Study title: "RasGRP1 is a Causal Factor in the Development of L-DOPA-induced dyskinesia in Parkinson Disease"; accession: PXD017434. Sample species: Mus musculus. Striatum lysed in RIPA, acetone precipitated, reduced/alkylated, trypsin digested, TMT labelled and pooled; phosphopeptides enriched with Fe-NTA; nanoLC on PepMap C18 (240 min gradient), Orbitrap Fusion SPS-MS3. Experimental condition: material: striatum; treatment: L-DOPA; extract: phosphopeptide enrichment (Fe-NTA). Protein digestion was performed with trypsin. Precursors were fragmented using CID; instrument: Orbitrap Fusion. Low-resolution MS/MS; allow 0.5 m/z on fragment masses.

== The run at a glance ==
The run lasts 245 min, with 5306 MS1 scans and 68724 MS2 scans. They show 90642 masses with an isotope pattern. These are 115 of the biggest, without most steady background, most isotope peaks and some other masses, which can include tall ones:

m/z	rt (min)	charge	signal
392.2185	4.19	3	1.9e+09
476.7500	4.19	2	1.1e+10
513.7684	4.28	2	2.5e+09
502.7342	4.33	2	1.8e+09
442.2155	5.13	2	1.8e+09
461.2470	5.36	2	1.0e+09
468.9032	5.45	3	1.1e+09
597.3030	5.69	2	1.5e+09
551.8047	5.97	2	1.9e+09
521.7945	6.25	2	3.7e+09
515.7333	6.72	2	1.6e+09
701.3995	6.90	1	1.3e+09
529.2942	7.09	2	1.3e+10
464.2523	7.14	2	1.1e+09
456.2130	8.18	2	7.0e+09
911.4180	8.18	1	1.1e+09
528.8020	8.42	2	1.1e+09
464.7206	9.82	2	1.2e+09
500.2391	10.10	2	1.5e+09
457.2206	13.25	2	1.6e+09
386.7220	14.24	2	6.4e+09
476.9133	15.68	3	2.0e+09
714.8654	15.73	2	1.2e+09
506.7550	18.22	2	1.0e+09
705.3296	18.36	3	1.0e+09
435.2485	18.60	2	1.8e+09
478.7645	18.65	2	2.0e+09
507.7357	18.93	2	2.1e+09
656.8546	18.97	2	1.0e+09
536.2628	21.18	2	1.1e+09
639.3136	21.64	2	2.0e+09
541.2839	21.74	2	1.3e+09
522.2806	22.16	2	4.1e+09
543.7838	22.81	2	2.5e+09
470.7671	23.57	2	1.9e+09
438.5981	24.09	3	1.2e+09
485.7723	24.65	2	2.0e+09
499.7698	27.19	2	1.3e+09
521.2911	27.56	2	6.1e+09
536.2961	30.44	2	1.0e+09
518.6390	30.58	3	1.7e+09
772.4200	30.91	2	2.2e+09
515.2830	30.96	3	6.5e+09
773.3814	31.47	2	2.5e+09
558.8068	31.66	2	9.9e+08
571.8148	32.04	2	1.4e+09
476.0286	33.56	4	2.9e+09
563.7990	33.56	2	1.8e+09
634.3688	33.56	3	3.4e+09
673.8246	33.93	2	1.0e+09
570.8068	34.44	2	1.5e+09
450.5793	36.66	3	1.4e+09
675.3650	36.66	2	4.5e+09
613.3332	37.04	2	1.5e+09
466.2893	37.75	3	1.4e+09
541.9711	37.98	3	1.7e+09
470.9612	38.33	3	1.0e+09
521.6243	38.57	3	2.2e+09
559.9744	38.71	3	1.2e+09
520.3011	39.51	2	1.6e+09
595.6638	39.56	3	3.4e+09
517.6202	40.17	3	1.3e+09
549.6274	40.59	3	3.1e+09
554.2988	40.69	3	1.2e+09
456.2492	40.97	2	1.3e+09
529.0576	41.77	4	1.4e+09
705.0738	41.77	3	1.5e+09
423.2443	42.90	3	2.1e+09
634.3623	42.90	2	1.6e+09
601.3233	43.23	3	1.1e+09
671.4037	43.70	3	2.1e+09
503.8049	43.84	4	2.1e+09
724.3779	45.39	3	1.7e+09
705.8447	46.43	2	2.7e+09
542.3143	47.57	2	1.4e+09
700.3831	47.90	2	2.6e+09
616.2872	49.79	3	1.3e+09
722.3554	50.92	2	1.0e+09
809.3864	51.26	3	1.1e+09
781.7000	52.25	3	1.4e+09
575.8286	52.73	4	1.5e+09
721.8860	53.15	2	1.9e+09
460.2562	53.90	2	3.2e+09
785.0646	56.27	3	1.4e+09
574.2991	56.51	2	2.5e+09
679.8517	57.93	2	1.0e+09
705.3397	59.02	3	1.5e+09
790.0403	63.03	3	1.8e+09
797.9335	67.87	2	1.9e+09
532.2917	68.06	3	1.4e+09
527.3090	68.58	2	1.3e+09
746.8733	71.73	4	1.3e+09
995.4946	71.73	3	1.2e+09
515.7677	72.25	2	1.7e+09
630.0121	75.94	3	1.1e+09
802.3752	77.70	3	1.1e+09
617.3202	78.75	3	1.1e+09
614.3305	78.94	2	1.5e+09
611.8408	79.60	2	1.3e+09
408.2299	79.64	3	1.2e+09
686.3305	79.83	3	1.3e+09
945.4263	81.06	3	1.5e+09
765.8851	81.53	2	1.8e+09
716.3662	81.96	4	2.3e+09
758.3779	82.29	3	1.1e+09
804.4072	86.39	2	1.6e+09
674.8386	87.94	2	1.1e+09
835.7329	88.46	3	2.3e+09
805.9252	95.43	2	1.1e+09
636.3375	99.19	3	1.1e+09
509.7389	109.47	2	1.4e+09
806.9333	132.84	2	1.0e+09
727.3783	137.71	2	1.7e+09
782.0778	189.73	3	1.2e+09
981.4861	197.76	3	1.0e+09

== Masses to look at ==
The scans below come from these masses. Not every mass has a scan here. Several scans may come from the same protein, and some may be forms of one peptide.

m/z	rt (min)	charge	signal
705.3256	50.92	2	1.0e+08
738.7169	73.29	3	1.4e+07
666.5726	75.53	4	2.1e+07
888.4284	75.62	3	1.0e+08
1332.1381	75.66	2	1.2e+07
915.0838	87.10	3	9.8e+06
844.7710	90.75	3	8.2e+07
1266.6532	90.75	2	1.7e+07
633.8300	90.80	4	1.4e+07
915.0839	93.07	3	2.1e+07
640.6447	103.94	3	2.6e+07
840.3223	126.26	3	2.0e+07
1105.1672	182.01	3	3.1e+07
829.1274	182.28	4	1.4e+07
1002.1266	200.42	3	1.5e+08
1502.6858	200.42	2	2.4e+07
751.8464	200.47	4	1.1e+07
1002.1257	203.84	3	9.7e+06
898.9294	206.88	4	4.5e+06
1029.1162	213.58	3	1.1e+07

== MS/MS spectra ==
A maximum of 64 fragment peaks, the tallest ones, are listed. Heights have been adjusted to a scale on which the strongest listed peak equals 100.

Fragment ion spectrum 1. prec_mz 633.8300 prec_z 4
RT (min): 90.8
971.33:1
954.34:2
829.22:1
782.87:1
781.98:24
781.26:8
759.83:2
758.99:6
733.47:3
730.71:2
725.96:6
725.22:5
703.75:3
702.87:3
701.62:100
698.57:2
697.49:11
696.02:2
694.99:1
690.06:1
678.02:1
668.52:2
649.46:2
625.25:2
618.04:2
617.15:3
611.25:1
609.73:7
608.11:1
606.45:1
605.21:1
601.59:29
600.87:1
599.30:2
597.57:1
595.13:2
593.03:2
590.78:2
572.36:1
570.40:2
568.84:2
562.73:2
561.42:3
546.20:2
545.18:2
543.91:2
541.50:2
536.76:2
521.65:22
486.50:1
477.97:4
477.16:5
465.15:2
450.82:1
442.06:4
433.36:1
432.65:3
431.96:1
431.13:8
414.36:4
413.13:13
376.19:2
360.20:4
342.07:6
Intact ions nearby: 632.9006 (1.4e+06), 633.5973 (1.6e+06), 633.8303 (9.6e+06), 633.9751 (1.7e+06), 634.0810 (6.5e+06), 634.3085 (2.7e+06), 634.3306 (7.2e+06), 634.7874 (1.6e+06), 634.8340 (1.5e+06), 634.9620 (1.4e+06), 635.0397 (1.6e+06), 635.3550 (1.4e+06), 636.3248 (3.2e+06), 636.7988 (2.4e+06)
First choice: (ac)-SETAPAETAAPAPVEK(tmt)S(ph)PAK(tmt)
Est. probability: 99%
From: Histone H1.5 (H1-5, P43276)
Peak annotations:
- b3-H2O, 342.07
- b3, 360.20
- b4-H2O, 413.13
- b4, 431.13
- b4 iso1, 431.96
- y10^3, 521.65
- b12-H2O^2, 561.42
- b14^2, 668.52
- y8^2, 697.49
- y16^3, 701.62
- y17^3, 725.22
- y10^2, 781.26

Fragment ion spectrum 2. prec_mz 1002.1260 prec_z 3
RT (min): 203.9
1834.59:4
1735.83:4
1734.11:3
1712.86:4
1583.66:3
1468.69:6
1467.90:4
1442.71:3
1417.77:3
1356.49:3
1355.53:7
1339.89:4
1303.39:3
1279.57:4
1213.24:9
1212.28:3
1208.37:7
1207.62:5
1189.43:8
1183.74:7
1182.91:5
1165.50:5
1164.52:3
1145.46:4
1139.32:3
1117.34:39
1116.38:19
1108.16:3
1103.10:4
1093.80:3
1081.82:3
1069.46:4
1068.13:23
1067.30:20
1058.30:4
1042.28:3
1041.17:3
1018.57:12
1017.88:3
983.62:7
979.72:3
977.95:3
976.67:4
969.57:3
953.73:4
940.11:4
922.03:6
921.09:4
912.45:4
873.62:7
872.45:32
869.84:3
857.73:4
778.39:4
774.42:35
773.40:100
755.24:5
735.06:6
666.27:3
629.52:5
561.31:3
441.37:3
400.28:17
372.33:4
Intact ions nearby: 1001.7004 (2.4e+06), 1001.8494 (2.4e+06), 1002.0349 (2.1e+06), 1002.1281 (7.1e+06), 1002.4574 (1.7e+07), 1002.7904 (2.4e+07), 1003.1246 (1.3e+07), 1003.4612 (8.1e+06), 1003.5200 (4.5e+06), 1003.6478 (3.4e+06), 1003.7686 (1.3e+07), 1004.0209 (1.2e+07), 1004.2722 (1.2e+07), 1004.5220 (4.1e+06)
First choice: (tmt)-GLPS(ph)NNSLDFLDEEYEVPDLDGTR
Est. probability: 70%
Close rivals: (tmt)-GLPSNNS(ph)LDFLDEEYEVPDLDGTR (15%)
The doubt is over which residue is modified.
From: cGMP-dependent 3',5'-cyclic phosphodiesterase (Pde2a, Q922S4)
Peak annotations (top candidate):
- a2, 372.33
- b2, 400.28
- y5, 561.31
- y7, 773.40
- y7 iso1, 774.42
- b5, 778.39
- y8, 872.45
- y8 iso1, 873.62
- b14^2, 921.09
- b15-H3PO4^2, 953.73
- b16^2, 1067.30
- b18-H3PO4^2 or b17^2, 1116.38
- y10, 1164.52
- b9, 1207.62
- b11, 1467.90

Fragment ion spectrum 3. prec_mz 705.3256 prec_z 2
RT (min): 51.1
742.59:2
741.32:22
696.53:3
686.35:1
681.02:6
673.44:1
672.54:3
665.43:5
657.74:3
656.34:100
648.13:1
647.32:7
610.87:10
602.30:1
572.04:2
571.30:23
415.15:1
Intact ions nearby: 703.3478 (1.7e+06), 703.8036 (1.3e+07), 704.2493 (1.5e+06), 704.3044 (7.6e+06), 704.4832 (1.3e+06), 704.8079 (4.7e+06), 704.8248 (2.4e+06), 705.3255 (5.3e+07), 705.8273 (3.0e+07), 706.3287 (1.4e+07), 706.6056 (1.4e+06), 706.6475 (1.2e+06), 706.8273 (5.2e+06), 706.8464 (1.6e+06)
First choice: (tmt)-GAGPC(cam)S(ph)PGLER
Est. probability: 90%
From: Inositol-trisphosphate 3-kinase A (Itpka, Q8R071)
Peak annotations:
- y5, 571.30
- precursor-H3PO4^2, 656.34
- b5, 672.54
- b5 iso1, 673.44
- precursor-H2O^2, 696.53
- b6-H3PO4, 741.32

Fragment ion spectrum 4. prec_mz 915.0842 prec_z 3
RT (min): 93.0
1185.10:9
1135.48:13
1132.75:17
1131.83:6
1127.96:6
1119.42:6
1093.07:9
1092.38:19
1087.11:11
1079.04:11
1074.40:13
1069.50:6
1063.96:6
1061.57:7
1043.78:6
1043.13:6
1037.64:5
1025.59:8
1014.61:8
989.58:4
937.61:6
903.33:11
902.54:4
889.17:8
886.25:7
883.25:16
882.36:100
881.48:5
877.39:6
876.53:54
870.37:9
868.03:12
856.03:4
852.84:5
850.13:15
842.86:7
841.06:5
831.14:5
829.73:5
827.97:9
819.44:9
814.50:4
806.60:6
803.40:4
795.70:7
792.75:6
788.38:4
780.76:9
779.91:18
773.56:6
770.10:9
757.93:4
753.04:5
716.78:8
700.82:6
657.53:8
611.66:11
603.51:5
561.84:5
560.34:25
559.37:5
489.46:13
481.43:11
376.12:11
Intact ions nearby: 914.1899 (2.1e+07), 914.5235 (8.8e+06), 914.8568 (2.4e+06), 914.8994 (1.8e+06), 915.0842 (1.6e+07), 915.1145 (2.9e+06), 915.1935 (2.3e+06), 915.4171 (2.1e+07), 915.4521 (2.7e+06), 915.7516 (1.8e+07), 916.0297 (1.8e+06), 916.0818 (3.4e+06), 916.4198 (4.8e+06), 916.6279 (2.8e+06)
First choice: (tmt)-NHPGS(ph)DTS(ph)PEAEASSGGGGVALK(tmt)
Est. probability: 65%
Close rivals: (tmt)-NHPGSDT(ph)S(ph)PEAEASSGGGGVALK(tmt) (30%)
The doubt is over which residue is modified.
From: Large neutral amino acids transporter small subunit 2 (Slc7a8, Q9QXW9)
Peak annotations (top candidate):
- y1, 376.12
- b2, 481.43
- y2, 489.46
- y3 or b3-H2O, 560.34
- b10-H3PO4^2, 657.53
- y6, 773.56
- y15^2, 779.91
- b13-H3PO4^2, 792.75
- y16-H3PO4^2, 814.50
- b6-H3PO4, 819.44
- b14-H2O^2, 876.53
- precursor-H3PO4^3, 882.36
- b18^2, 1014.61
- y10, 1061.57
- b21-H3PO4^2, 1079.04
- b20^2, 1092.38
- b21^2, 1127.96
- y11, 1132.75
- b22-H3PO4^2, 1135.48

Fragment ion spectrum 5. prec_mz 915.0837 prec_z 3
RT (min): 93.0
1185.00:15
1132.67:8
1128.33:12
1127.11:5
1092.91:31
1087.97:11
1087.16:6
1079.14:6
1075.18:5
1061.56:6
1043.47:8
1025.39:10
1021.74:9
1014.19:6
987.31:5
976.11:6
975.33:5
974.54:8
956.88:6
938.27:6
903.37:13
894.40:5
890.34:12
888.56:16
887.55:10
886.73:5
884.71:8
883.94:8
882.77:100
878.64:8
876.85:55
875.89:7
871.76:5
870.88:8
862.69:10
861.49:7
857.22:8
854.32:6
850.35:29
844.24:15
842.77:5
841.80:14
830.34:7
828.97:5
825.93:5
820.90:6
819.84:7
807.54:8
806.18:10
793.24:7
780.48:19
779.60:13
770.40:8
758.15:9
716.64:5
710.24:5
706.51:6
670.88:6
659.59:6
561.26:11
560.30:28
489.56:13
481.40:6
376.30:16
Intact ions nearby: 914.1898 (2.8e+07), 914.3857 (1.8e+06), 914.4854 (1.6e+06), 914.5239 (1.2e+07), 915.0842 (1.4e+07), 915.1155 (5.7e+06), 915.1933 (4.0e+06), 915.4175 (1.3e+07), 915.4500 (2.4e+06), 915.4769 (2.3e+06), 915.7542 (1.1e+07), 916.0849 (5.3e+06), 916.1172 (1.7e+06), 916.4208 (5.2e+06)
First choice: (tmt)-NHPGS(ph)DTS(ph)PEAEASSGGGGVALK(tmt)
Est. probability: 60%
Close rivals: (tmt)-NHPGSDT(ph)S(ph)PEAEASSGGGGVALK(tmt) (30%); (tmt)-NHPGS(ph)DT(ph)SPEAEASSGGGGVALK(tmt) (5%)
The doubt is over which residue is modified.
From: Large neutral amino acids transporter small subunit 2 (Slc7a8, Q9QXW9)
Peak annotations (top candidate):
- y1, 376.30
- b2, 481.40
- y2, 489.56
- y3, 560.30
- y3 iso1, 561.26
- y4, 659.59
- y5, 716.64
- b12^2, 806.18
- b13^2, 841.80
- precursor-H3PO4^3, 882.77
- y8, 887.55
- y9, 974.54
- y10, 1061.56
- b21-H3PO4^2, 1079.14
- b20^2, 1092.91
- b21^2, 1128.33
- y11, 1132.67

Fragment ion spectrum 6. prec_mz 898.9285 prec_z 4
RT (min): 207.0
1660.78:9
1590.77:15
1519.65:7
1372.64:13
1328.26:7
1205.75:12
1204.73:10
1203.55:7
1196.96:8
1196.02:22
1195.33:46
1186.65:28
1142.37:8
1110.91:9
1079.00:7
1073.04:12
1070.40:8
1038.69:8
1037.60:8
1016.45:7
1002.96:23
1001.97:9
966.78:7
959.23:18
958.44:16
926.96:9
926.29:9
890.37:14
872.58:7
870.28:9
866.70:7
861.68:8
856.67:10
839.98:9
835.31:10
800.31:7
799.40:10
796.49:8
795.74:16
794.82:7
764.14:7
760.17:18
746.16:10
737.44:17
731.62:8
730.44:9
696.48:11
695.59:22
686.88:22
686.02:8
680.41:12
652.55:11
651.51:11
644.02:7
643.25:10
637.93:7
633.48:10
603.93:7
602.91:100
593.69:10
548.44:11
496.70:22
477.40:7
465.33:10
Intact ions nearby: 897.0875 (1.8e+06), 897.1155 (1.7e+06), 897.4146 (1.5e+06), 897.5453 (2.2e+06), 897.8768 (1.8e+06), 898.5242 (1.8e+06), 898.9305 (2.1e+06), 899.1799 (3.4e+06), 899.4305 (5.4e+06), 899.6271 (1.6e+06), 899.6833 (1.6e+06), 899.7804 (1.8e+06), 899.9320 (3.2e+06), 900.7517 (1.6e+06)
First choice: (tmt)-WNS(ph)NDFIDAFASPTEVEGVPDPTVM(ox)ATK(tmt)
Est. probability: 99%
From: Membrane-associated phosphatidylinositol transfer protein 1 (Pitpnm1, O35954)
Peak annotations:
- y2, 477.40
- y3, 548.44
- y9^2, 602.91
- b9-H3PO4^2, 637.93
- b8^2, 651.51
- y10^2, 652.55
- b9^2, 686.88
- y4, 695.59
- y4 iso1, 696.48
- b5, 926.29
- y16^2, 958.44
- y17^2, 1001.97
- b15^2, 1002.96
- y18^2, 1037.60
- b19^2, 1195.33
- b8-H3PO4, 1203.55
- y9, 1204.73
- b9, 1372.64
- b10, 1519.65
- b11, 1590.77
- b12-NH3, 1660.78

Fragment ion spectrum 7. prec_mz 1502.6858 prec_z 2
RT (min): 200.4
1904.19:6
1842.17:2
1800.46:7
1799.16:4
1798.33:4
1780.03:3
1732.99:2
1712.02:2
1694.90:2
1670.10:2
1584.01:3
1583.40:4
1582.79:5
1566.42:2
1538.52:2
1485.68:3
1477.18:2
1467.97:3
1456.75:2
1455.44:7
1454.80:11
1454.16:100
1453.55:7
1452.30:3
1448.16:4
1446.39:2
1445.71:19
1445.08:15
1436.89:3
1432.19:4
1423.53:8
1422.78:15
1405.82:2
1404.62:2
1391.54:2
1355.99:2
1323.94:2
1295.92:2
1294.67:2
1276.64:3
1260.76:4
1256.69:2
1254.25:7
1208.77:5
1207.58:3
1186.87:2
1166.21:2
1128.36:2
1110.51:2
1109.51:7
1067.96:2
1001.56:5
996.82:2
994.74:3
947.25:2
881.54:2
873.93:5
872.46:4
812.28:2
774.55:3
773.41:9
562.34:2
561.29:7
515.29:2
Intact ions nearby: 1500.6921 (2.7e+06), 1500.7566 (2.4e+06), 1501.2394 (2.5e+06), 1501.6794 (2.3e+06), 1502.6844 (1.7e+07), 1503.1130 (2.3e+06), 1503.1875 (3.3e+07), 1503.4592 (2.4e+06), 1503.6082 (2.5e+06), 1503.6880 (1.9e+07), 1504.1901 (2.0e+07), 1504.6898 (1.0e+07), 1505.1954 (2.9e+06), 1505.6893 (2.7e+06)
First choice: (tmt)-GLPSNNS(ph)LDFLDEEYEVPDLDGTR
Est. probability: 85%
Close rivals: (tmt)-GLPS(ph)NNSLDFLDEEYEVPDLDGTR (10%)
The doubt is over which residue is modified.
From: cGMP-dependent 3',5'-cyclic phosphodiesterase (Pde2a, Q922S4)
Peak annotations (top candidate):
- y5, 561.29
- y5 iso1, 562.34
- y7, 773.41
- y7 iso1, 774.55
- y8, 872.46
- b7-H3PO4, 881.54
- b8-H3PO4, 994.74
- y9, 1001.56
- b9-H3PO4, 1109.51
- b9-H3PO4 iso1, 1110.51
- b9, 1207.58
- y22-H3PO4^2, 1254.25
- b10-H3PO4, 1256.69
- y11-NH3, 1276.64
- y12-H2O, 1404.62
- y12-H2O iso1, 1405.82
- y12, 1422.78
- precursor-H3PO4^2, 1454.16
- b12, 1582.79

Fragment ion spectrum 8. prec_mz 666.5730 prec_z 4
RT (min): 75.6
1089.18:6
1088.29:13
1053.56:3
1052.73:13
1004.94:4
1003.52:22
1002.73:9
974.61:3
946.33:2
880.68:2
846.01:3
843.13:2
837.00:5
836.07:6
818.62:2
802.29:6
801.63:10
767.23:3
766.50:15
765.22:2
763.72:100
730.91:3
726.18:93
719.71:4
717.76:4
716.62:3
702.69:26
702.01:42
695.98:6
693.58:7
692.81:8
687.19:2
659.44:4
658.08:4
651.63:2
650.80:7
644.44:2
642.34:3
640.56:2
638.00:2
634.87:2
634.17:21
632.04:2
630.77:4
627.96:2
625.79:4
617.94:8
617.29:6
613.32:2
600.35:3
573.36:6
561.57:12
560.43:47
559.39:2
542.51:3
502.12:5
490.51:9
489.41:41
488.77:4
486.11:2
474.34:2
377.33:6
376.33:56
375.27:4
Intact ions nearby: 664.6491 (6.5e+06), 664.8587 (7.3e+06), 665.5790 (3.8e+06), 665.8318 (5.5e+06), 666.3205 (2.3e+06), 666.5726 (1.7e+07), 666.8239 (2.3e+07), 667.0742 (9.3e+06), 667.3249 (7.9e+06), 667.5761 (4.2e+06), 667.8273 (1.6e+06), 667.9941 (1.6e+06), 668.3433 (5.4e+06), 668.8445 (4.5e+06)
First choice: (tmt)-NHPGSDTS(ph)PEAEASSGGGGVALK(tmt)
Est. probability: 80%
Close rivals: (tmt)-NHPGSDT(ph)SPEAEASSGGGGVALK(tmt) (10%); (tmt)-NHPGS(ph)DTSPEAEASSGGGGVALK(tmt) (5%)
The doubt is over which residue is modified.
From: Large neutral amino acids transporter small subunit 2 (Slc7a8, Q9QXW9)
Peak annotations (top candidate):
- y1, 376.33
- y1 iso1, 377.33
- y2, 489.41
- y2 iso1, 490.51
- y3, 560.43
- y3 iso1, 561.57
- y4, 659.44
- b11^2, 702.01
- y5, 716.62
- b12^2, 766.50
- b13^2, 801.63
- b19^2, 1002.73
- b20^2, 1052.73
- b21^2, 1088.29

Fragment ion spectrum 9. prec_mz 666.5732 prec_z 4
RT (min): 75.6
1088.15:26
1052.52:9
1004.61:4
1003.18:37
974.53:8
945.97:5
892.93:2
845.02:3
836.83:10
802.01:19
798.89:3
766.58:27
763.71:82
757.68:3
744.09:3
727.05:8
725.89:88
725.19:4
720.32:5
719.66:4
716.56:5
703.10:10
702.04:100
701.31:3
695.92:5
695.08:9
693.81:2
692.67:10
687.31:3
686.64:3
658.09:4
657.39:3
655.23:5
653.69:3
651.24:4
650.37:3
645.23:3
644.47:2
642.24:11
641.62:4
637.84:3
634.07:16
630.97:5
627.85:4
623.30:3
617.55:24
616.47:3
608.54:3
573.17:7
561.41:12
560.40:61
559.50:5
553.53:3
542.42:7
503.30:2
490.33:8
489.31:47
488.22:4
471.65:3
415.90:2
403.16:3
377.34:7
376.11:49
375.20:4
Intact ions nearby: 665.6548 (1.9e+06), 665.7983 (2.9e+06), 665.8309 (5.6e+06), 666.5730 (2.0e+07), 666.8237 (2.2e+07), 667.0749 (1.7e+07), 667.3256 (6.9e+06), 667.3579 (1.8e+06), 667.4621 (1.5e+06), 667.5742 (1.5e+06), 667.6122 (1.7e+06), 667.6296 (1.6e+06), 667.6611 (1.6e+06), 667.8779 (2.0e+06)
First choice: (tmt)-NHPGSDTS(ph)PEAEASSGGGGVALK(tmt)
Est. probability: 85%
Close rivals: (tmt)-NHPGSDT(ph)SPEAEASSGGGGVALK(tmt) (10%)
The doubt is over which residue is modified.
From: Large neutral amino acids transporter small subunit 2 (Slc7a8, Q9QXW9)
Peak annotations (top candidate):
- y1, 376.11
- y2, 489.31
- y2 iso1, 490.33
- y3, 560.40
- y3 iso1, 561.41
- b10-H3PO4^2, 617.55
- precursor-H3PO4^4, 642.24
- b11-H2O^2, 692.67
- b11^2, 702.04
- y5, 716.56
- b12^2, 766.58
- b13^2, 802.01
- b14-NH3^2 or b14-H2O^2, 836.83
- b17^2, 945.97
- y9 or b18^2, 974.53
- b19^2, 1003.18
- b20^2, 1052.52
- b21^2, 1088.15

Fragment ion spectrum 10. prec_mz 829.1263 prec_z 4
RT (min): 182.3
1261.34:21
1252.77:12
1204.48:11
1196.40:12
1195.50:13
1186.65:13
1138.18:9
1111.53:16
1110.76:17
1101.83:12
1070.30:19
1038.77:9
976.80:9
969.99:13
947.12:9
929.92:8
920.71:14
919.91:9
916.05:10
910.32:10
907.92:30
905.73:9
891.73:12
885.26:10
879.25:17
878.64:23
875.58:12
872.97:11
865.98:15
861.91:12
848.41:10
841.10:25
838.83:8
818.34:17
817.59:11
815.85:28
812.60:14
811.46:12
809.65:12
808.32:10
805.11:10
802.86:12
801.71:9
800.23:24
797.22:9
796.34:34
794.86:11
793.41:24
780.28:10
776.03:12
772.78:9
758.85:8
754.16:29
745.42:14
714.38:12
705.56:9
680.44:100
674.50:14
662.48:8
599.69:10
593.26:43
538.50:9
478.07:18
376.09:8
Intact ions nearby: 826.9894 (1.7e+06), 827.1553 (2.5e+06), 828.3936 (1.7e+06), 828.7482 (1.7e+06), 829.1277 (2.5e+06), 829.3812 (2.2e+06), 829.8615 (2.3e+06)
First choice: (tmt)-LSTSSLSS(ph)TGSSSLLEDSEDDLLSDSESR
Est. probability: 25%
Close rivals: (tmt)-LSTSSLSSTGSS(ph)SLLEDSEDDLLSDSESR (15%); (tmt)-LSTSSLSSTGS(ph)SSLLEDSEDDLLSDSESR (10%); (tmt)-LSTSSLSST(ph)GSSSLLEDSEDDLLSDSESR (10%); none of these (40%)
The doubt is over which residue is modified.
From: Inositol-trisphosphate 3-kinase A (Itpka, Q8R071), if the peptide is right
Peak annotations (top candidate):
- y4, 478.07
- y5, 593.26
- y6, 680.44
- b5, 705.56
- b14-H3PO4^2, 754.16
- y7, 793.41
- b14^2, 802.86
- b6, 818.34
- b22^2, 1261.34

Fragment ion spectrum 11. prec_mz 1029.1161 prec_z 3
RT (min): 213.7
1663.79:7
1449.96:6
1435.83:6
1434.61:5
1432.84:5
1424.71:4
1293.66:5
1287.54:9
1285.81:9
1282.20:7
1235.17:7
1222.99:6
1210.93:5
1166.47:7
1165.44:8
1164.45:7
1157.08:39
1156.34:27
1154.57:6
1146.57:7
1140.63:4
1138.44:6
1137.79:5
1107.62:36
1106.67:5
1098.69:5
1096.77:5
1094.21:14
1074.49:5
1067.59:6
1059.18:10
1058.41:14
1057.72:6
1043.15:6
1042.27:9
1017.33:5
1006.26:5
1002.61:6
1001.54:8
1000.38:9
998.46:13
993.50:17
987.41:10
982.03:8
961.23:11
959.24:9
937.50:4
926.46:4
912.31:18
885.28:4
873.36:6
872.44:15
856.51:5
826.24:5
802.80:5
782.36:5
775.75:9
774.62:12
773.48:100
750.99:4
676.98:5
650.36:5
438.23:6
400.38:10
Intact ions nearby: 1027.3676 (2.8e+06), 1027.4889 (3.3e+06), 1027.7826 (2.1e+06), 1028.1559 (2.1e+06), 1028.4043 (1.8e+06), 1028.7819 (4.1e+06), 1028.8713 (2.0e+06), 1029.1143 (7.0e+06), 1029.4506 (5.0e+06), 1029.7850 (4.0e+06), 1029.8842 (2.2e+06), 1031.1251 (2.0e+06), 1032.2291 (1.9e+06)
First choice: (tmt)-GLPS(ph)NNS(ph)LDFLDEEYEVPDLDGTR as its M+1 isotope
Est. probability: 98%
From: cGMP-dependent 3',5'-cyclic phosphodiesterase (Pde2a, Q922S4)
Peak annotations:
- b2, 400.38
- y7, 773.48
- y7 iso1, 774.62
- y14^2, 826.24
- y8, 872.44
- y8 iso1, 873.36
- b14-H3PO4^2, 912.31
- b14^2, 961.23
- b15-H3PO4^2, 993.50
- b15^2 or b7-NH3, 1042.27
- b16-H3PO4^2, 1058.41
- b8-H3PO4, 1074.49
- y10-H2O, 1146.57
- b18-H3PO4^2 or b17^2, 1156.34
- y10, 1164.45
- y20^2, 1210.93
- y21-H2O^2, 1285.81
- b9, 1287.54
- y11, 1293.66
- b10, 1434.61

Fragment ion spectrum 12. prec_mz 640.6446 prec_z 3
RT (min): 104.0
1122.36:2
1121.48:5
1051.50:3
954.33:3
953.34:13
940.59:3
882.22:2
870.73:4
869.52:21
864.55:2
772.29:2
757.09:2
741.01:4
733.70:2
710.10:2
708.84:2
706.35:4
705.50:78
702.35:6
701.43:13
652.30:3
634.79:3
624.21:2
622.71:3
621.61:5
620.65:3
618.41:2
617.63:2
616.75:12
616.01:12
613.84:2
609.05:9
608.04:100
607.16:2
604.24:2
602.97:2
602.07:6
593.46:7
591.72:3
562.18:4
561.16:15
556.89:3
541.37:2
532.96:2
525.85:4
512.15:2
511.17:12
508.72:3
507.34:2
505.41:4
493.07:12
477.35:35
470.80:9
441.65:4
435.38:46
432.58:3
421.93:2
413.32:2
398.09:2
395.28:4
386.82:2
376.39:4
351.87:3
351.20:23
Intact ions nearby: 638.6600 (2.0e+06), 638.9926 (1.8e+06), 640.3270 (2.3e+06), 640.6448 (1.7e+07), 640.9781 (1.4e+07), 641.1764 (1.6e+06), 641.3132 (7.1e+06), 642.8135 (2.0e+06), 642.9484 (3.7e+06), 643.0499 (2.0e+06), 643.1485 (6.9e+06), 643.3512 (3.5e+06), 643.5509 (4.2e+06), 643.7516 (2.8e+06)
First choice: (ac)-S(ph)ETAPAETAAPAPVEK(tmt)
Est. probability: 90%
Close rivals: (ac)-SET(ph)APAETAAPAPVEK(tmt) (5%)
The doubt is over which residue is modified.
From: Histone H1.5 (H1-5, P43276)
Peak annotations (top candidate):
- y4^2, 351.20
- y1, 376.39
- y6^2, 435.38
- y7^2, 470.80
- b10-H3PO4^2, 477.35
- b4-H2O, 493.07
- y2, 505.41
- b4, 511.17
- b4 iso1, 512.15
- b11-H3PO4^2, 525.85
- y9^2, 556.89
- b12-H3PO4^2, 561.16
- precursor-H3PO4^3, 608.04
- y4, 701.43
- y4 iso1, 702.35
- y12^2, 705.50
- y13^2, 741.01
- y6, 869.52
- y7, 940.59
- b10-H3PO4, 953.34
- b10-H3PO4 iso1, 954.33
- b10, 1051.50
- b12-H3PO4, 1121.48
- b12-H3PO4 iso1, 1122.36

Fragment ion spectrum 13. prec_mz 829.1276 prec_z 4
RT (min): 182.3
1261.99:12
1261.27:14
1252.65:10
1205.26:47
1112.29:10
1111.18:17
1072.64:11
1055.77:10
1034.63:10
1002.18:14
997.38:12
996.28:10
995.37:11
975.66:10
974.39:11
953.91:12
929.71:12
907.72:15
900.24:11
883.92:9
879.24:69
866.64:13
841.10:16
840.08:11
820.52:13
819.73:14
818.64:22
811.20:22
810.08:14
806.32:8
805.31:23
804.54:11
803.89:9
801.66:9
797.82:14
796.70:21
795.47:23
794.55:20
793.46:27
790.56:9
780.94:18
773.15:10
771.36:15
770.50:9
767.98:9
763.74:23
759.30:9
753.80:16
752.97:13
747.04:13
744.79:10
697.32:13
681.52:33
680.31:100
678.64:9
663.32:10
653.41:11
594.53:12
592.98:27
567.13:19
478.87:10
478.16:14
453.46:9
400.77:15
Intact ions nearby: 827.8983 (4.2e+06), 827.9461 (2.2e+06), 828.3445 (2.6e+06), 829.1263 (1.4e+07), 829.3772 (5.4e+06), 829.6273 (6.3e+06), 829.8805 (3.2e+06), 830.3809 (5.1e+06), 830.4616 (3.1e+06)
First choice: (tmt)-LSTSSLS(ph)STGSSSLLEDSEDDLLSDSESR
Est. probability: 15%
Close rivals: (tmt)-LSTS(ph)SLSSTGSSSLLEDSEDDLLSDSESR (10%); (tmt)-LSTSS(ph)LSSTGSSSLLEDSEDDLLSDSESR (10%); (tmt)-LS(ph)TSSLSSTGSSSLLEDSEDDLLSDSESR (10%); none of these (55%)
The doubt is over which residue is modified.
From: Inositol-trisphosphate 3-kinase A (Itpka, Q8R071), if the peptide is right
Peak annotations (top candidate):
- y4, 478.16
- y6-NH3, 663.32
- y6, 680.31
- y7, 793.46
- b6, 818.64
- b6 iso1, 819.73
- b8, 1072.64
- b22^2, 1261.27

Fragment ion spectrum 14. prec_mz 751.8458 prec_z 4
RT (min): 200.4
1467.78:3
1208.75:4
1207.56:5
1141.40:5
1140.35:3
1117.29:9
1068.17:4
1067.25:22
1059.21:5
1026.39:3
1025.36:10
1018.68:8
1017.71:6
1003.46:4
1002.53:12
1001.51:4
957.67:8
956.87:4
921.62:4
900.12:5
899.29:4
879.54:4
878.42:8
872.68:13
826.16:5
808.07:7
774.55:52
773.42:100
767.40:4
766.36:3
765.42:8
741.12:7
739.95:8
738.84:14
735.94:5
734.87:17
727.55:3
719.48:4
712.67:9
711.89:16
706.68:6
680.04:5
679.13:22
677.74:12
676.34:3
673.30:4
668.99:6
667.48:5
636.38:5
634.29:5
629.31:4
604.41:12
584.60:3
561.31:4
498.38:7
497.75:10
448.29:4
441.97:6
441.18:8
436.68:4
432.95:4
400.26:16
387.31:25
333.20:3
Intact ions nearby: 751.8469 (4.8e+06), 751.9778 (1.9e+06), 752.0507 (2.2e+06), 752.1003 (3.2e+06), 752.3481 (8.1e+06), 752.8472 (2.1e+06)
The same neutral mass as scan 7, in a different charge state and at about the same time. The peaks in common include that scan's b9, y5, y7, y8 and y9.
First choice: (tmt)-GLPSNNS(ph)LDFLDEEYEVPDLDGTR
Est. probability: 65%
Close rivals: (tmt)-GLPS(ph)NNSLDFLDEEYEVPDLDGTR (35%)
The doubt is over which residue is modified.
From: cGMP-dependent 3',5'-cyclic phosphodiesterase (Pde2a, Q922S4)
Peak annotations (top candidate):
- y3, 333.20
- y7^2, 387.31
- b2, 400.26
- y4, 448.29
- y5, 561.31
- b4, 584.60
- b9^2, 604.41
- y6, 676.34
- y12^2, 711.89
- y7, 773.42
- y7 iso1, 774.55
- y14^2, 826.16
- y8, 872.68
- y9, 1001.51
- b15^2, 1002.53
- b16^2, 1067.25
- b9, 1207.56
- b9 iso1, 1208.75
- b11, 1467.78

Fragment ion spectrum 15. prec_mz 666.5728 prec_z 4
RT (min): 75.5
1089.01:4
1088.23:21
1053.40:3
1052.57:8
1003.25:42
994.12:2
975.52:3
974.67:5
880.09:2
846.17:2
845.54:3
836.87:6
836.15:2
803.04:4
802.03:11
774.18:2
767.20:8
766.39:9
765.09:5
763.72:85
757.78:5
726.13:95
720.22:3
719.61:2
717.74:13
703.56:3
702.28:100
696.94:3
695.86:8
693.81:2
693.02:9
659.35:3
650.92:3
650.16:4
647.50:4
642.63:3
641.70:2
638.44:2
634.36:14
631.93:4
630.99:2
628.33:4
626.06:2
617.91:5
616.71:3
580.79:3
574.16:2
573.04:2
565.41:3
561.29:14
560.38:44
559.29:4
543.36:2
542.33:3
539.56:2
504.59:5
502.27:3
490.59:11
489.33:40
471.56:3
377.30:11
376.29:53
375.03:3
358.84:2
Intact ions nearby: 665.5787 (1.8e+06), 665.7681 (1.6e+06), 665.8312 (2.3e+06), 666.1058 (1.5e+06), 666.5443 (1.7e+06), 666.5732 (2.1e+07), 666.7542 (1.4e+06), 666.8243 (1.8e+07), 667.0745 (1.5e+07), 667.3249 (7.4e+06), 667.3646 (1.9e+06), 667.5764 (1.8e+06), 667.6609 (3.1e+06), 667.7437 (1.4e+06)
The same precursor as scan 9 and at about the same time. Shared peaks include scan 9's b12^2, b13^2, b19^2, b20^2, b21^2, y1, y2 and y3.
First choice: (tmt)-NHPGSDTS(ph)PEAEASSGGGGVALK(tmt)
Est. probability: 75%
Close rivals: (tmt)-NHPGSDT(ph)SPEAEASSGGGGVALK(tmt) (10%); (tmt)-NHPGSDTSPEAEAS(ph)SGGGGVALK(tmt) (5%)
The doubt is over which residue is modified.
From: Large neutral amino acids transporter small subunit 2 (Slc7a8, Q9QXW9)
Peak annotations (top candidate):
- y1, 376.29
- y1 iso1, 377.30
- y2, 489.33
- y3, 560.38
- y3 iso1, 561.29
- y4, 659.35
- b11-H2O^2, 693.02
- b11^2, 702.28
- b12-H3PO4^2, 717.74
- b12^2, 766.39
- b13^2, 802.03
- b14^2, 845.54
- b19^2, 1003.25
- b20^2, 1052.57
- b21^2, 1088.23

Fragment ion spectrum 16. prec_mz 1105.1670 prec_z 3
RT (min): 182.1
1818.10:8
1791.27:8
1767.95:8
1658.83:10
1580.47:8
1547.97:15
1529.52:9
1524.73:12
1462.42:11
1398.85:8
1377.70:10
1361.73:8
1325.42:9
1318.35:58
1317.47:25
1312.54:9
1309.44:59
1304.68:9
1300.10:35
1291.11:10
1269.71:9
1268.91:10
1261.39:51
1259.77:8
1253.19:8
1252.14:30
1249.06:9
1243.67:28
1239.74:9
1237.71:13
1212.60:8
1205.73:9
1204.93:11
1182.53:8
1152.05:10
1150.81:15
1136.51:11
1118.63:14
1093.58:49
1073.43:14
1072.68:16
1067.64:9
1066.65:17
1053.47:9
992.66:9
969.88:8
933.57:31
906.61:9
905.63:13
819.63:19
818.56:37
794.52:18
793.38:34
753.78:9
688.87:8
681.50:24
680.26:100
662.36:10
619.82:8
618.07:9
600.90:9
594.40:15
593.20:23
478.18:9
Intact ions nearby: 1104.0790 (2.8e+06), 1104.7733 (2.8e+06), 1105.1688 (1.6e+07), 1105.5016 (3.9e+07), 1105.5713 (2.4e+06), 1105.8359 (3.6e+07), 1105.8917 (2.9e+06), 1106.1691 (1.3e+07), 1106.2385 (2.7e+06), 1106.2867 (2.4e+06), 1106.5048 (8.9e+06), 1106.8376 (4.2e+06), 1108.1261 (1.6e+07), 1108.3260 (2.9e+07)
First choice: (tmt)-LSTSSLSSTGSSSLLEDS(ph)EDDLLSDSESR
Est. probability: 80%
Close rivals: (tmt)-LSTSSLSSTGSS(ph)SLLEDSEDDLLSDSESR (10%); (tmt)-LSTSSLSSTGSSS(ph)LLEDSEDDLLSDSESR (5%)
The doubt is over which residue is modified.
From: Inositol-trisphosphate 3-kinase A (Itpka, Q8R071)
Peak annotations (top candidate):
- y4, 478.18
- y5, 593.20
- y6-H2O, 662.36
- y6, 680.26
- y7, 793.38
- y7 iso1, 794.52
- b6, 818.56
- b7, 905.63
- b8, 992.66
- precursor-H3PO4^3, 1072.68
- b9, 1093.58
- y10-H2O, 1118.63
- y10, 1136.51
- b10, 1150.81
- b21^2 or y22^2, 1204.93
- b11, 1237.71
- y23-H2O^2, 1239.74
- b22-H2O^2, 1252.14
- b22^2, 1261.39
- b23-H3PO4^2, 1268.91
- b24-H3PO4^2, 1312.54
- b23^2, 1317.47
- b26^2, 1462.42
- b14, 1524.73
- y13-H2O, 1529.52

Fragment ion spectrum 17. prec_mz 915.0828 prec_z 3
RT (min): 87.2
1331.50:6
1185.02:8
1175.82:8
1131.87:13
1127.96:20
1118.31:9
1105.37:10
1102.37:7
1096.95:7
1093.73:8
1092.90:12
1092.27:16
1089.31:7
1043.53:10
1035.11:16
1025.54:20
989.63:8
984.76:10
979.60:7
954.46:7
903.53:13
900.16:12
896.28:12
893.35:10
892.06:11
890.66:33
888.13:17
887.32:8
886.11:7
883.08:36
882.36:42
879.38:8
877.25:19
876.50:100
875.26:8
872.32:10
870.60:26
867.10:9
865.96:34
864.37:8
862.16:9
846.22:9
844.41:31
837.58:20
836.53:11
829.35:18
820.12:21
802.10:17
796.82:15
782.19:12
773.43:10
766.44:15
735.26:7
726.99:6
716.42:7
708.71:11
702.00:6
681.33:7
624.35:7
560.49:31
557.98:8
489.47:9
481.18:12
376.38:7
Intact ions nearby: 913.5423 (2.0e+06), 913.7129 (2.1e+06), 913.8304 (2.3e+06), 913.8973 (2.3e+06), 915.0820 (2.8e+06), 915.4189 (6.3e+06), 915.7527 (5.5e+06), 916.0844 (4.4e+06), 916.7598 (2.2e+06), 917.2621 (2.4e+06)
First choice: (tmt)-NHPGSDTS(ph)PEAEAS(ph)SGGGGVALK(tmt)
Est. probability: 45%
Close rivals: (tmt)-NHPGSDTS(ph)PEAEASS(ph)GGGGVALK(tmt) (40%); none of these (15%)
The doubt is over which residue is modified.
From: Large neutral amino acids transporter small subunit 2 (Slc7a8, Q9QXW9)
Peak annotations (top candidate):
- y1, 376.38
- b2, 481.18
- y2, 489.47
- y11-H3PO4^2, 557.98
- y3, 560.49
- b11^2, 702.00
- y5, 716.42
- b12^2, 766.44
- y6, 773.43
- b13^2, 802.10
- y15^2, 820.12
- b14-H3PO4^2, 836.53
- b6, 837.58
- y8-NH3, 870.60
- b14-H2O^2, 876.50
- precursor-H3PO4^3, 882.36
- y16^2, 903.53
- b20^2, 1092.90
- b8, 1105.37
- b21^2, 1127.96
- y21^2, 1131.87
- b10, 1331.50

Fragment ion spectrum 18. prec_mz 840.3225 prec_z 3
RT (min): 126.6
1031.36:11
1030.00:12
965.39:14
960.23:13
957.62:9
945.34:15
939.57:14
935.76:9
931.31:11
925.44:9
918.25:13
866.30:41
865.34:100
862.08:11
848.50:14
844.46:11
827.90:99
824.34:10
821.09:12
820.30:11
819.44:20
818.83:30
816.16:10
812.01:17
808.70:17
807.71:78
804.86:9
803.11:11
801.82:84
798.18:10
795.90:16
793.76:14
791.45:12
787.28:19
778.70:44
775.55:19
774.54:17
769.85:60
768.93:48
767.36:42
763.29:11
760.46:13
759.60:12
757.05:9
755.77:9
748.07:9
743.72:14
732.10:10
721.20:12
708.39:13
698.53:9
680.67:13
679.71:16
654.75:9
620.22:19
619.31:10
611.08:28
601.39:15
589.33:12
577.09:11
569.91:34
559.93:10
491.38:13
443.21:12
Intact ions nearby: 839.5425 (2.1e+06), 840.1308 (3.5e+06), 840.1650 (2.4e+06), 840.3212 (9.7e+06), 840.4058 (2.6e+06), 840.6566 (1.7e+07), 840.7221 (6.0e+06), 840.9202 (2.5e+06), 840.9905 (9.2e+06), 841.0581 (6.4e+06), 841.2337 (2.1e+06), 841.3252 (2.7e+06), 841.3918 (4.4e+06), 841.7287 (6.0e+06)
First choice: (tmt)-SRGAGTFDPGS(ph)GEGC(cam)T(ph)C(cam)EER
Est. probability: 70%
Close rivals: (tmt)-SRGAGT(ph)FDPGSGEGC(cam)T(ph)C(cam)EER (10%); none of these (20%)
The doubt is over which residue is modified.
From: Tubulin epsilon and delta complex 2 (Tedc2, F6PZ19)
Peak annotations (top candidate):
- b9^2, 559.93
- b4, 601.39
- precursor-H3PO4^3, 807.71
- y15^2, 931.31

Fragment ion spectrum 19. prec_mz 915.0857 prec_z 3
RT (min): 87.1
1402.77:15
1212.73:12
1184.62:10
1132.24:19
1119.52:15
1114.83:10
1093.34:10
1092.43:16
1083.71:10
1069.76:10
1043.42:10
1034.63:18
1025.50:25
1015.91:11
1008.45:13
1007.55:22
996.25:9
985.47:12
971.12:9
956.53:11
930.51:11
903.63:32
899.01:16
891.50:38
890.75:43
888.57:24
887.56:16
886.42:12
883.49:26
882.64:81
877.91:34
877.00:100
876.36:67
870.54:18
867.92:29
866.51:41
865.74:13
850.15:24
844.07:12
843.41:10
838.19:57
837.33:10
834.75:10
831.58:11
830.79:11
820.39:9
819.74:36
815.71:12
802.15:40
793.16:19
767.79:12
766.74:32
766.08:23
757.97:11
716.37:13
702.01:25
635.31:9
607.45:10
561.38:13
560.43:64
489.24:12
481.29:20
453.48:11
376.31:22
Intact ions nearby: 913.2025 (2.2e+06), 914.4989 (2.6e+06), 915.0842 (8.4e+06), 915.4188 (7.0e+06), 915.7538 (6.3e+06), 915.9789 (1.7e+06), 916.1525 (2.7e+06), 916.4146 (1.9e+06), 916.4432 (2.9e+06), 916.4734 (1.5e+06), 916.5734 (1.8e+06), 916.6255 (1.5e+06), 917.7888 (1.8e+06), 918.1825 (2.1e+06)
Against scan 9, this peptide measures about 79.97 Da heavier. Shared peaks include that scan's b11^2, b12^2, b13^2, y1, y2, y3 and y5. Shifted by that mass, divided by the ion's charge: scan 9's b20^2 to 1092.43.
First choice: (tmt)-NHPGSDTS(ph)PEAEASS(ph)GGGGVALK(tmt)
Est. probability: 50%
Close rivals: (tmt)-NHPGSDTS(ph)PEAEAS(ph)SGGGGVALK(tmt) (25%); (tmt)-NHPGSDTSPEAEAS(ph)S(ph)GGGGVALK(tmt) (10%); (tmt)-NHPGSDT(ph)SPEAEASS(ph)GGGGVALK(tmt) (5%)
The doubt is over which residue is modified.
From: Large neutral amino acids transporter small subunit 2 (Slc7a8, Q9QXW9)
Peak annotations (top candidate):
- y1, 376.31
- b2, 481.29
- y2, 489.24
- y3, 560.43
- y3 iso1, 561.38
- b4, 635.31
- b11^2, 702.01
- y5, 716.37
- b12^2, 766.74
- b13^2, 802.15
- y15^2, 819.74
- y7, 830.79
- b6, 837.33
- y8-NH3, 870.54
- precursor-H3PO4^3, 882.64
- y8, 887.56
- y16^2, 903.63
- y9-H3PO4, 956.53
- b8-H3PO4, 1007.55
- b8-H3PO4 iso1, 1008.45
- y20^2 or b20-H2O^2, 1083.71
- b20^2, 1092.43
- y21^2, 1132.24
- b22^2 or b9-H2O, 1184.62
- y11, 1212.73
- b11, 1402.77

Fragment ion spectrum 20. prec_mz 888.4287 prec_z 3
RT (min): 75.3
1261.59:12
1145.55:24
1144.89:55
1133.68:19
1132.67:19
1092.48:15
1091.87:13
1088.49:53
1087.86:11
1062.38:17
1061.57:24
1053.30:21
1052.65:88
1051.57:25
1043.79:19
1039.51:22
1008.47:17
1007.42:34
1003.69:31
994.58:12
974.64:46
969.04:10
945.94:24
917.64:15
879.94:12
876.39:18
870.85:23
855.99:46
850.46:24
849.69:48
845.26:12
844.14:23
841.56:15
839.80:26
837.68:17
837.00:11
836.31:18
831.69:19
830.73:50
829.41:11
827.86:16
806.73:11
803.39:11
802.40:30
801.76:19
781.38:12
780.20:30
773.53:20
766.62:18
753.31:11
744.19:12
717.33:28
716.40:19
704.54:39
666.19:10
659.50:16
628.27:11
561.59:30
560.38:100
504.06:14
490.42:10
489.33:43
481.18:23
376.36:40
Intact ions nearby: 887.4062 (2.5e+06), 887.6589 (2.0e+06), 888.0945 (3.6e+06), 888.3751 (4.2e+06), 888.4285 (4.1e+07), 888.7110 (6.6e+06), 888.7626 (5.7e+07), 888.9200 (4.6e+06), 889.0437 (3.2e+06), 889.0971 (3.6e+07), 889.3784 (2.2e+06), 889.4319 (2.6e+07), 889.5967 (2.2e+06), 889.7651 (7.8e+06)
Same neutral mass as scan 9, at another charge and at about the same time. Recurring here: scan 9's b13^2, b17^2, b20^2, b21^2, y1, y2, y3 and y5.
First choice: (tmt)-NHPGSDTS(ph)PEAEASSGGGGVALK(tmt)
Est. probability: 70%
Close rivals: (tmt)-NHPGSDT(ph)SPEAEASSGGGGVALK(tmt) (15%); (tmt)-NHPGS(ph)DTSPEAEASSGGGGVALK(tmt) (10%)
The doubt is over which residue is modified.
From: Large neutral amino acids transporter small subunit 2 (Slc7a8, Q9QXW9)
Peak annotations (top candidate):
- y1, 376.36
- b2, 481.18
- y2, 489.33
- y2 iso1, 490.42
- y3, 560.38
- y4, 659.50
- y5, 716.40
- b12-H3PO4^2, 717.33
- b12^2, 766.62
- y6, 773.53
- y15^2, 780.20
- b13^2, 801.76
- y7, 830.73
- y7 iso1, 831.69
- b15-H3PO4^2, 839.80
- precursor-H3PO4^3, 855.99
- b15-H2O^2, 879.94
- b16^2, 917.64
- b17^2, 945.94
- y9, 974.64
- b8-H3PO4, 1007.42
- b8-H3PO4 iso1, 1008.47
- b20^2, 1052.65
- y10, 1061.57
- y10 iso1, 1062.38
- b21^2, 1087.86
- y21^2, 1092.48
- y11, 1132.67
- b22^2, 1144.89
- y12, 1261.59

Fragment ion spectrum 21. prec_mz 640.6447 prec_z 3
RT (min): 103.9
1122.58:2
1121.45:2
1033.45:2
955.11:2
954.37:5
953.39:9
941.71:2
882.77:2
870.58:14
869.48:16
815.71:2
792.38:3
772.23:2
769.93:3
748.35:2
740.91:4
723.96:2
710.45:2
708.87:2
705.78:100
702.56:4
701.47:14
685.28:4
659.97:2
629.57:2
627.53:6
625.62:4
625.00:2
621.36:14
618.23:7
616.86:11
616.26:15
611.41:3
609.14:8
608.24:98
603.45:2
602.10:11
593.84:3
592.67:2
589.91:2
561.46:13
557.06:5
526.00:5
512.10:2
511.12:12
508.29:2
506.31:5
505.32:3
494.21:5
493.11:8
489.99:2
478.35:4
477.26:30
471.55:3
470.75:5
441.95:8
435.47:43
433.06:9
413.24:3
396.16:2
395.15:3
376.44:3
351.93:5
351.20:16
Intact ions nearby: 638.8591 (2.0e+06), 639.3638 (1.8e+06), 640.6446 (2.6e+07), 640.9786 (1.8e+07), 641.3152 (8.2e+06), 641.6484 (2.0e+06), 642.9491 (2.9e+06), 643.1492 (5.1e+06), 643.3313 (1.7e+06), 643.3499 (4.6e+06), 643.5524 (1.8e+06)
Same precursor as scan 12 and at about the same time. Recurring here: that scan's y2, y4, y4^2, y6, y6^2, y9^2, y12^2 and y13^2.
First choice: (ac)-S(ph)ETAPAETAAPAPVEK(tmt)
Est. probability: 80%
Close rivals: (ac)-SET(ph)APAETAAPAPVEK(tmt) (20%)
The doubt is over which residue is modified.
From: Histone H1.5 (H1-5, P43276)
Peak annotations (top candidate):
- y4^2, 351.20
- y1, 376.44
- b4-H3PO4, 413.24
- y6^2, 435.47
- b9-H3PO4^2, 441.95
- b10-H3PO4^2, 477.26
- b4-H2O, 493.11
- y2, 505.32
- y8^2, 506.31
- b4, 511.12
- b4 iso1, 512.10
- y9^2, 557.06
- b12-H3PO4^2, 561.46
- y10^2, 621.36
- y4, 701.47
- y4 iso1, 702.56
- y12^2, 705.78
- b15-H3PO4^2, 723.96
- y13^2, 740.91
- y6, 869.48
- b10-H3PO4, 953.39
- b10-H3PO4 iso1, 954.37
- b12-H3PO4, 1121.45

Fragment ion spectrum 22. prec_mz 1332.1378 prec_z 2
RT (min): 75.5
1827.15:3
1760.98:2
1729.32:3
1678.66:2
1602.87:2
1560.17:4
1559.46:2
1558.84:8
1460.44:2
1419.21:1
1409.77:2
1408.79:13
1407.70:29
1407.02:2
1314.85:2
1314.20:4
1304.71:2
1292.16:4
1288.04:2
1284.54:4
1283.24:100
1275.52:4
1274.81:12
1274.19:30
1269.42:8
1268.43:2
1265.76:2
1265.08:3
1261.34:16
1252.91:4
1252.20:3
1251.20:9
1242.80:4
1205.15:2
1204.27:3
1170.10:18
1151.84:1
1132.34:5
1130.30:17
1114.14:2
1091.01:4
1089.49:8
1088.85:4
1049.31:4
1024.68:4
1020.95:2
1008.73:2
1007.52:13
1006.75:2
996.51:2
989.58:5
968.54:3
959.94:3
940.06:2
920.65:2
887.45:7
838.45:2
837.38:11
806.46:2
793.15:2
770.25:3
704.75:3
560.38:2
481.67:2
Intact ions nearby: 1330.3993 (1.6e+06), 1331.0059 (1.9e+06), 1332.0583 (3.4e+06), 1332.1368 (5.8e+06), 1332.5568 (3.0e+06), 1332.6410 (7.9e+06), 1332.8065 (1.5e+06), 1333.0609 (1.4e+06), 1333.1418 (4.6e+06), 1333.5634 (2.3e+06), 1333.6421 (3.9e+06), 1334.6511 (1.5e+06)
First choice: (tmt)-NHPGSDTS(ph)PEAEASSGGGGVALK(tmt)
Est. probability: 80%
Close rivals: (tmt)-NHPGSDT(ph)SPEAEASSGGGGVALK(tmt) (5%)
The doubt is over which residue is modified.
From: Large neutral amino acids transporter small subunit 2 (Slc7a8, Q9QXW9)
Peak annotations (top candidate):
- b6, 837.38
- b6 iso1, 838.45
- y8, 887.45
- b8-H3PO4, 1007.52
- y12, 1261.34
- precursor-H3PO4^2, 1283.24
- b11-H3PO4, 1304.71
- y15, 1558.84
- b15-H3PO4, 1678.66

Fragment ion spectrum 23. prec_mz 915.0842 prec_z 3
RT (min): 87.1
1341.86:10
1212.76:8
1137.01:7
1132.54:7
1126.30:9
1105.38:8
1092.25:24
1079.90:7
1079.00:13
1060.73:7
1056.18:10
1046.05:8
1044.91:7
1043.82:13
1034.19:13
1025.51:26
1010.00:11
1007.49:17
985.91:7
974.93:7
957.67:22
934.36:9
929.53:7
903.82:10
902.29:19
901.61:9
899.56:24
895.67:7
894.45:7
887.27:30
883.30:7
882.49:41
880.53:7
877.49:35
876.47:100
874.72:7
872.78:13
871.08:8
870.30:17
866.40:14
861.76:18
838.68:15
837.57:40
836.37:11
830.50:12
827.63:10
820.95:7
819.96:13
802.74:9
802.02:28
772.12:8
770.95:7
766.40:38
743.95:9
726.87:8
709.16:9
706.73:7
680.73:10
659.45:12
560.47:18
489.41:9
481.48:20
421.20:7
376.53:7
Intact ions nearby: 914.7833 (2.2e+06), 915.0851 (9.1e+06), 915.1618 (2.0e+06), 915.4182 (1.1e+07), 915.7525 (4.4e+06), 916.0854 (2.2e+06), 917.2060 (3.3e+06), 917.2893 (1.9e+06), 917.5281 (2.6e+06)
Against scan 9, this peptide measures about 79.97 Da heavier. The peaks in common include that scan's b12^2, b13^2, y1, y2 and y3. Moved by the same mass, divided by the ion's charge: scan 9's b17^2 to 985.91.
First choice: (tmt)-NHPGSDTS(ph)PEAEAS(ph)SGGGGVALK(tmt)
Est. probability: 70%
Close rivals: (tmt)-NHPGSDTS(ph)PEAEASS(ph)GGGGVALK(tmt) (15%); (tmt)-NHPGSDT(ph)SPEAEAS(ph)SGGGGVALK(tmt) (5%)
The doubt is over which residue is modified.
From: Large neutral amino acids transporter small subunit 2 (Slc7a8, Q9QXW9)
Peak annotations (top candidate):
- y1, 376.53
- b2, 481.48
- y2, 489.41
- y3, 560.47
- y4, 659.45
- b12^2, 766.40
- y15-H3PO4^2, 770.95
- b13^2, 802.02
- y15^2, 819.96
- y7, 830.50
- b14-H3PO4^2, 836.37
- b6, 837.57
- b6 iso1, 838.68
- b14-H2O^2, 876.47
- precursor-H3PO4^3, 882.49
- y16-H2O^2, 894.45
- y16^2, 903.82
- b16^2 or y9-NH3, 957.67
- b17^2, 985.91
- b8-H3PO4, 1007.49
- b19-H2O^2, 1034.19
- b20-H3PO4^2 or y10-H3PO4, 1043.82
- y19-H2O^2, 1046.05
- b21-H3PO4^2, 1079.00
- b8, 1105.38
- y11, 1212.76
- y12, 1341.86

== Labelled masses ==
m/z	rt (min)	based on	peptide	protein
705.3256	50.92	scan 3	(tmt)-GAGPC(cam)S(ph)PGLER	Itpka
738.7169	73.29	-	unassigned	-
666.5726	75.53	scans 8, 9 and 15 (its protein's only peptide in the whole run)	(tmt)-NHPGSDTS(ph)PEAEASSGGGGVALK(tmt) (site uncertain)	Slc7a8 (rests on one peptide)
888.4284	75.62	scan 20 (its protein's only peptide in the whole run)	(tmt)-NHPGSDTS(ph)PEAEASSGGGGVALK(tmt) (site uncertain)	Slc7a8 (rests on one peptide)
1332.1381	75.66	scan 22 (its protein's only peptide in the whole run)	(tmt)-NHPGSDTS(ph)PEAEASSGGGGVALK(tmt) (site uncertain)	Slc7a8 (rests on one peptide)
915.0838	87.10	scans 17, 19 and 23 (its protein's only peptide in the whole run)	(tmt)-NHPGSDTS(ph)PEAEAS(ph)SGGGGVALK(tmt) (site uncertain)	Slc7a8 (rests on one peptide)
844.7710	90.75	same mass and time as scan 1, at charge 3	(ac)-SETAPAETAAPAPVEK(tmt)S(ph)PAK(tmt)	H1-5
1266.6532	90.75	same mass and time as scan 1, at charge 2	(ac)-SETAPAETAAPAPVEK(tmt)S(ph)PAK(tmt)	H1-5
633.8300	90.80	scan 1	(ac)-SETAPAETAAPAPVEK(tmt)S(ph)PAK(tmt)	H1-5
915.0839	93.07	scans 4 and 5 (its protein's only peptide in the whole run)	(tmt)-NHPGS(ph)DTS(ph)PEAEASSGGGGVALK(tmt) (site uncertain)	Slc7a8 (rests on one peptide)
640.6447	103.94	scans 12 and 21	(ac)-S(ph)ETAPAETAAPAPVEK(tmt) (site uncertain)	H1-5
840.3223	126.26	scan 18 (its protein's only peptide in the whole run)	(tmt)-SRGAGTFDPGS(ph)GEGC(cam)T(ph)C(cam)EER (site uncertain)	Tedc2 (rests on one peptide)
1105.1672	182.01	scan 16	(tmt)-LSTSSLSSTGSSSLLEDS(ph)EDDLLSDSESR (site uncertain)	Itpka
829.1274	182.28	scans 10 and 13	(tmt)-LSTSSLSS(ph)TGSSSLLEDSEDDLLSDSESR (only a guess)	Itpka, if the peptide is right
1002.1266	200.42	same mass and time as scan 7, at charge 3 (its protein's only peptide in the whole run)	(tmt)-GLPSNNS(ph)LDFLDEEYEVPDLDGTR (site uncertain)	Pde2a (rests on one peptide)
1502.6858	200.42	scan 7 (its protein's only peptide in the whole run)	(tmt)-GLPSNNS(ph)LDFLDEEYEVPDLDGTR (site uncertain)	Pde2a (rests on one peptide)
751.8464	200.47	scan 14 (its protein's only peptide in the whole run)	(tmt)-GLPSNNS(ph)LDFLDEEYEVPDLDGTR (site uncertain)	Pde2a (rests on one peptide)
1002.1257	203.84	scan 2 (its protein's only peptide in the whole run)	(tmt)-GLPS(ph)NNSLDFLDEEYEVPDLDGTR (site uncertain)	Pde2a (rests on one peptide)
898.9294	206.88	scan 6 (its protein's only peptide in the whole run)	(tmt)-WNS(ph)NDFIDAFASPTEVEGVPDPTVM(ox)ATK(tmt)	Pitpnm1 (rests on one peptide)
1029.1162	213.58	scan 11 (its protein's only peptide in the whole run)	(tmt)-GLPS(ph)NNS(ph)LDFLDEEYEVPDLDGTR as its M+1 isotope	Pde2a (rests on one peptide)

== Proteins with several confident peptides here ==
- Scans 1, 12 and 21: 2 peptides of Histone H1.5 (H1-5, P43276). These scans cover residues 2-21 of its 223 residues.
- Scans 3 and 16: 2 peptides of Inositol-trisphosphate 3-kinase A (Itpka, Q8R071). These scans cover residues 15-25 and 118-146 of its 459 residues. Scans 10 and 13 may belong here too.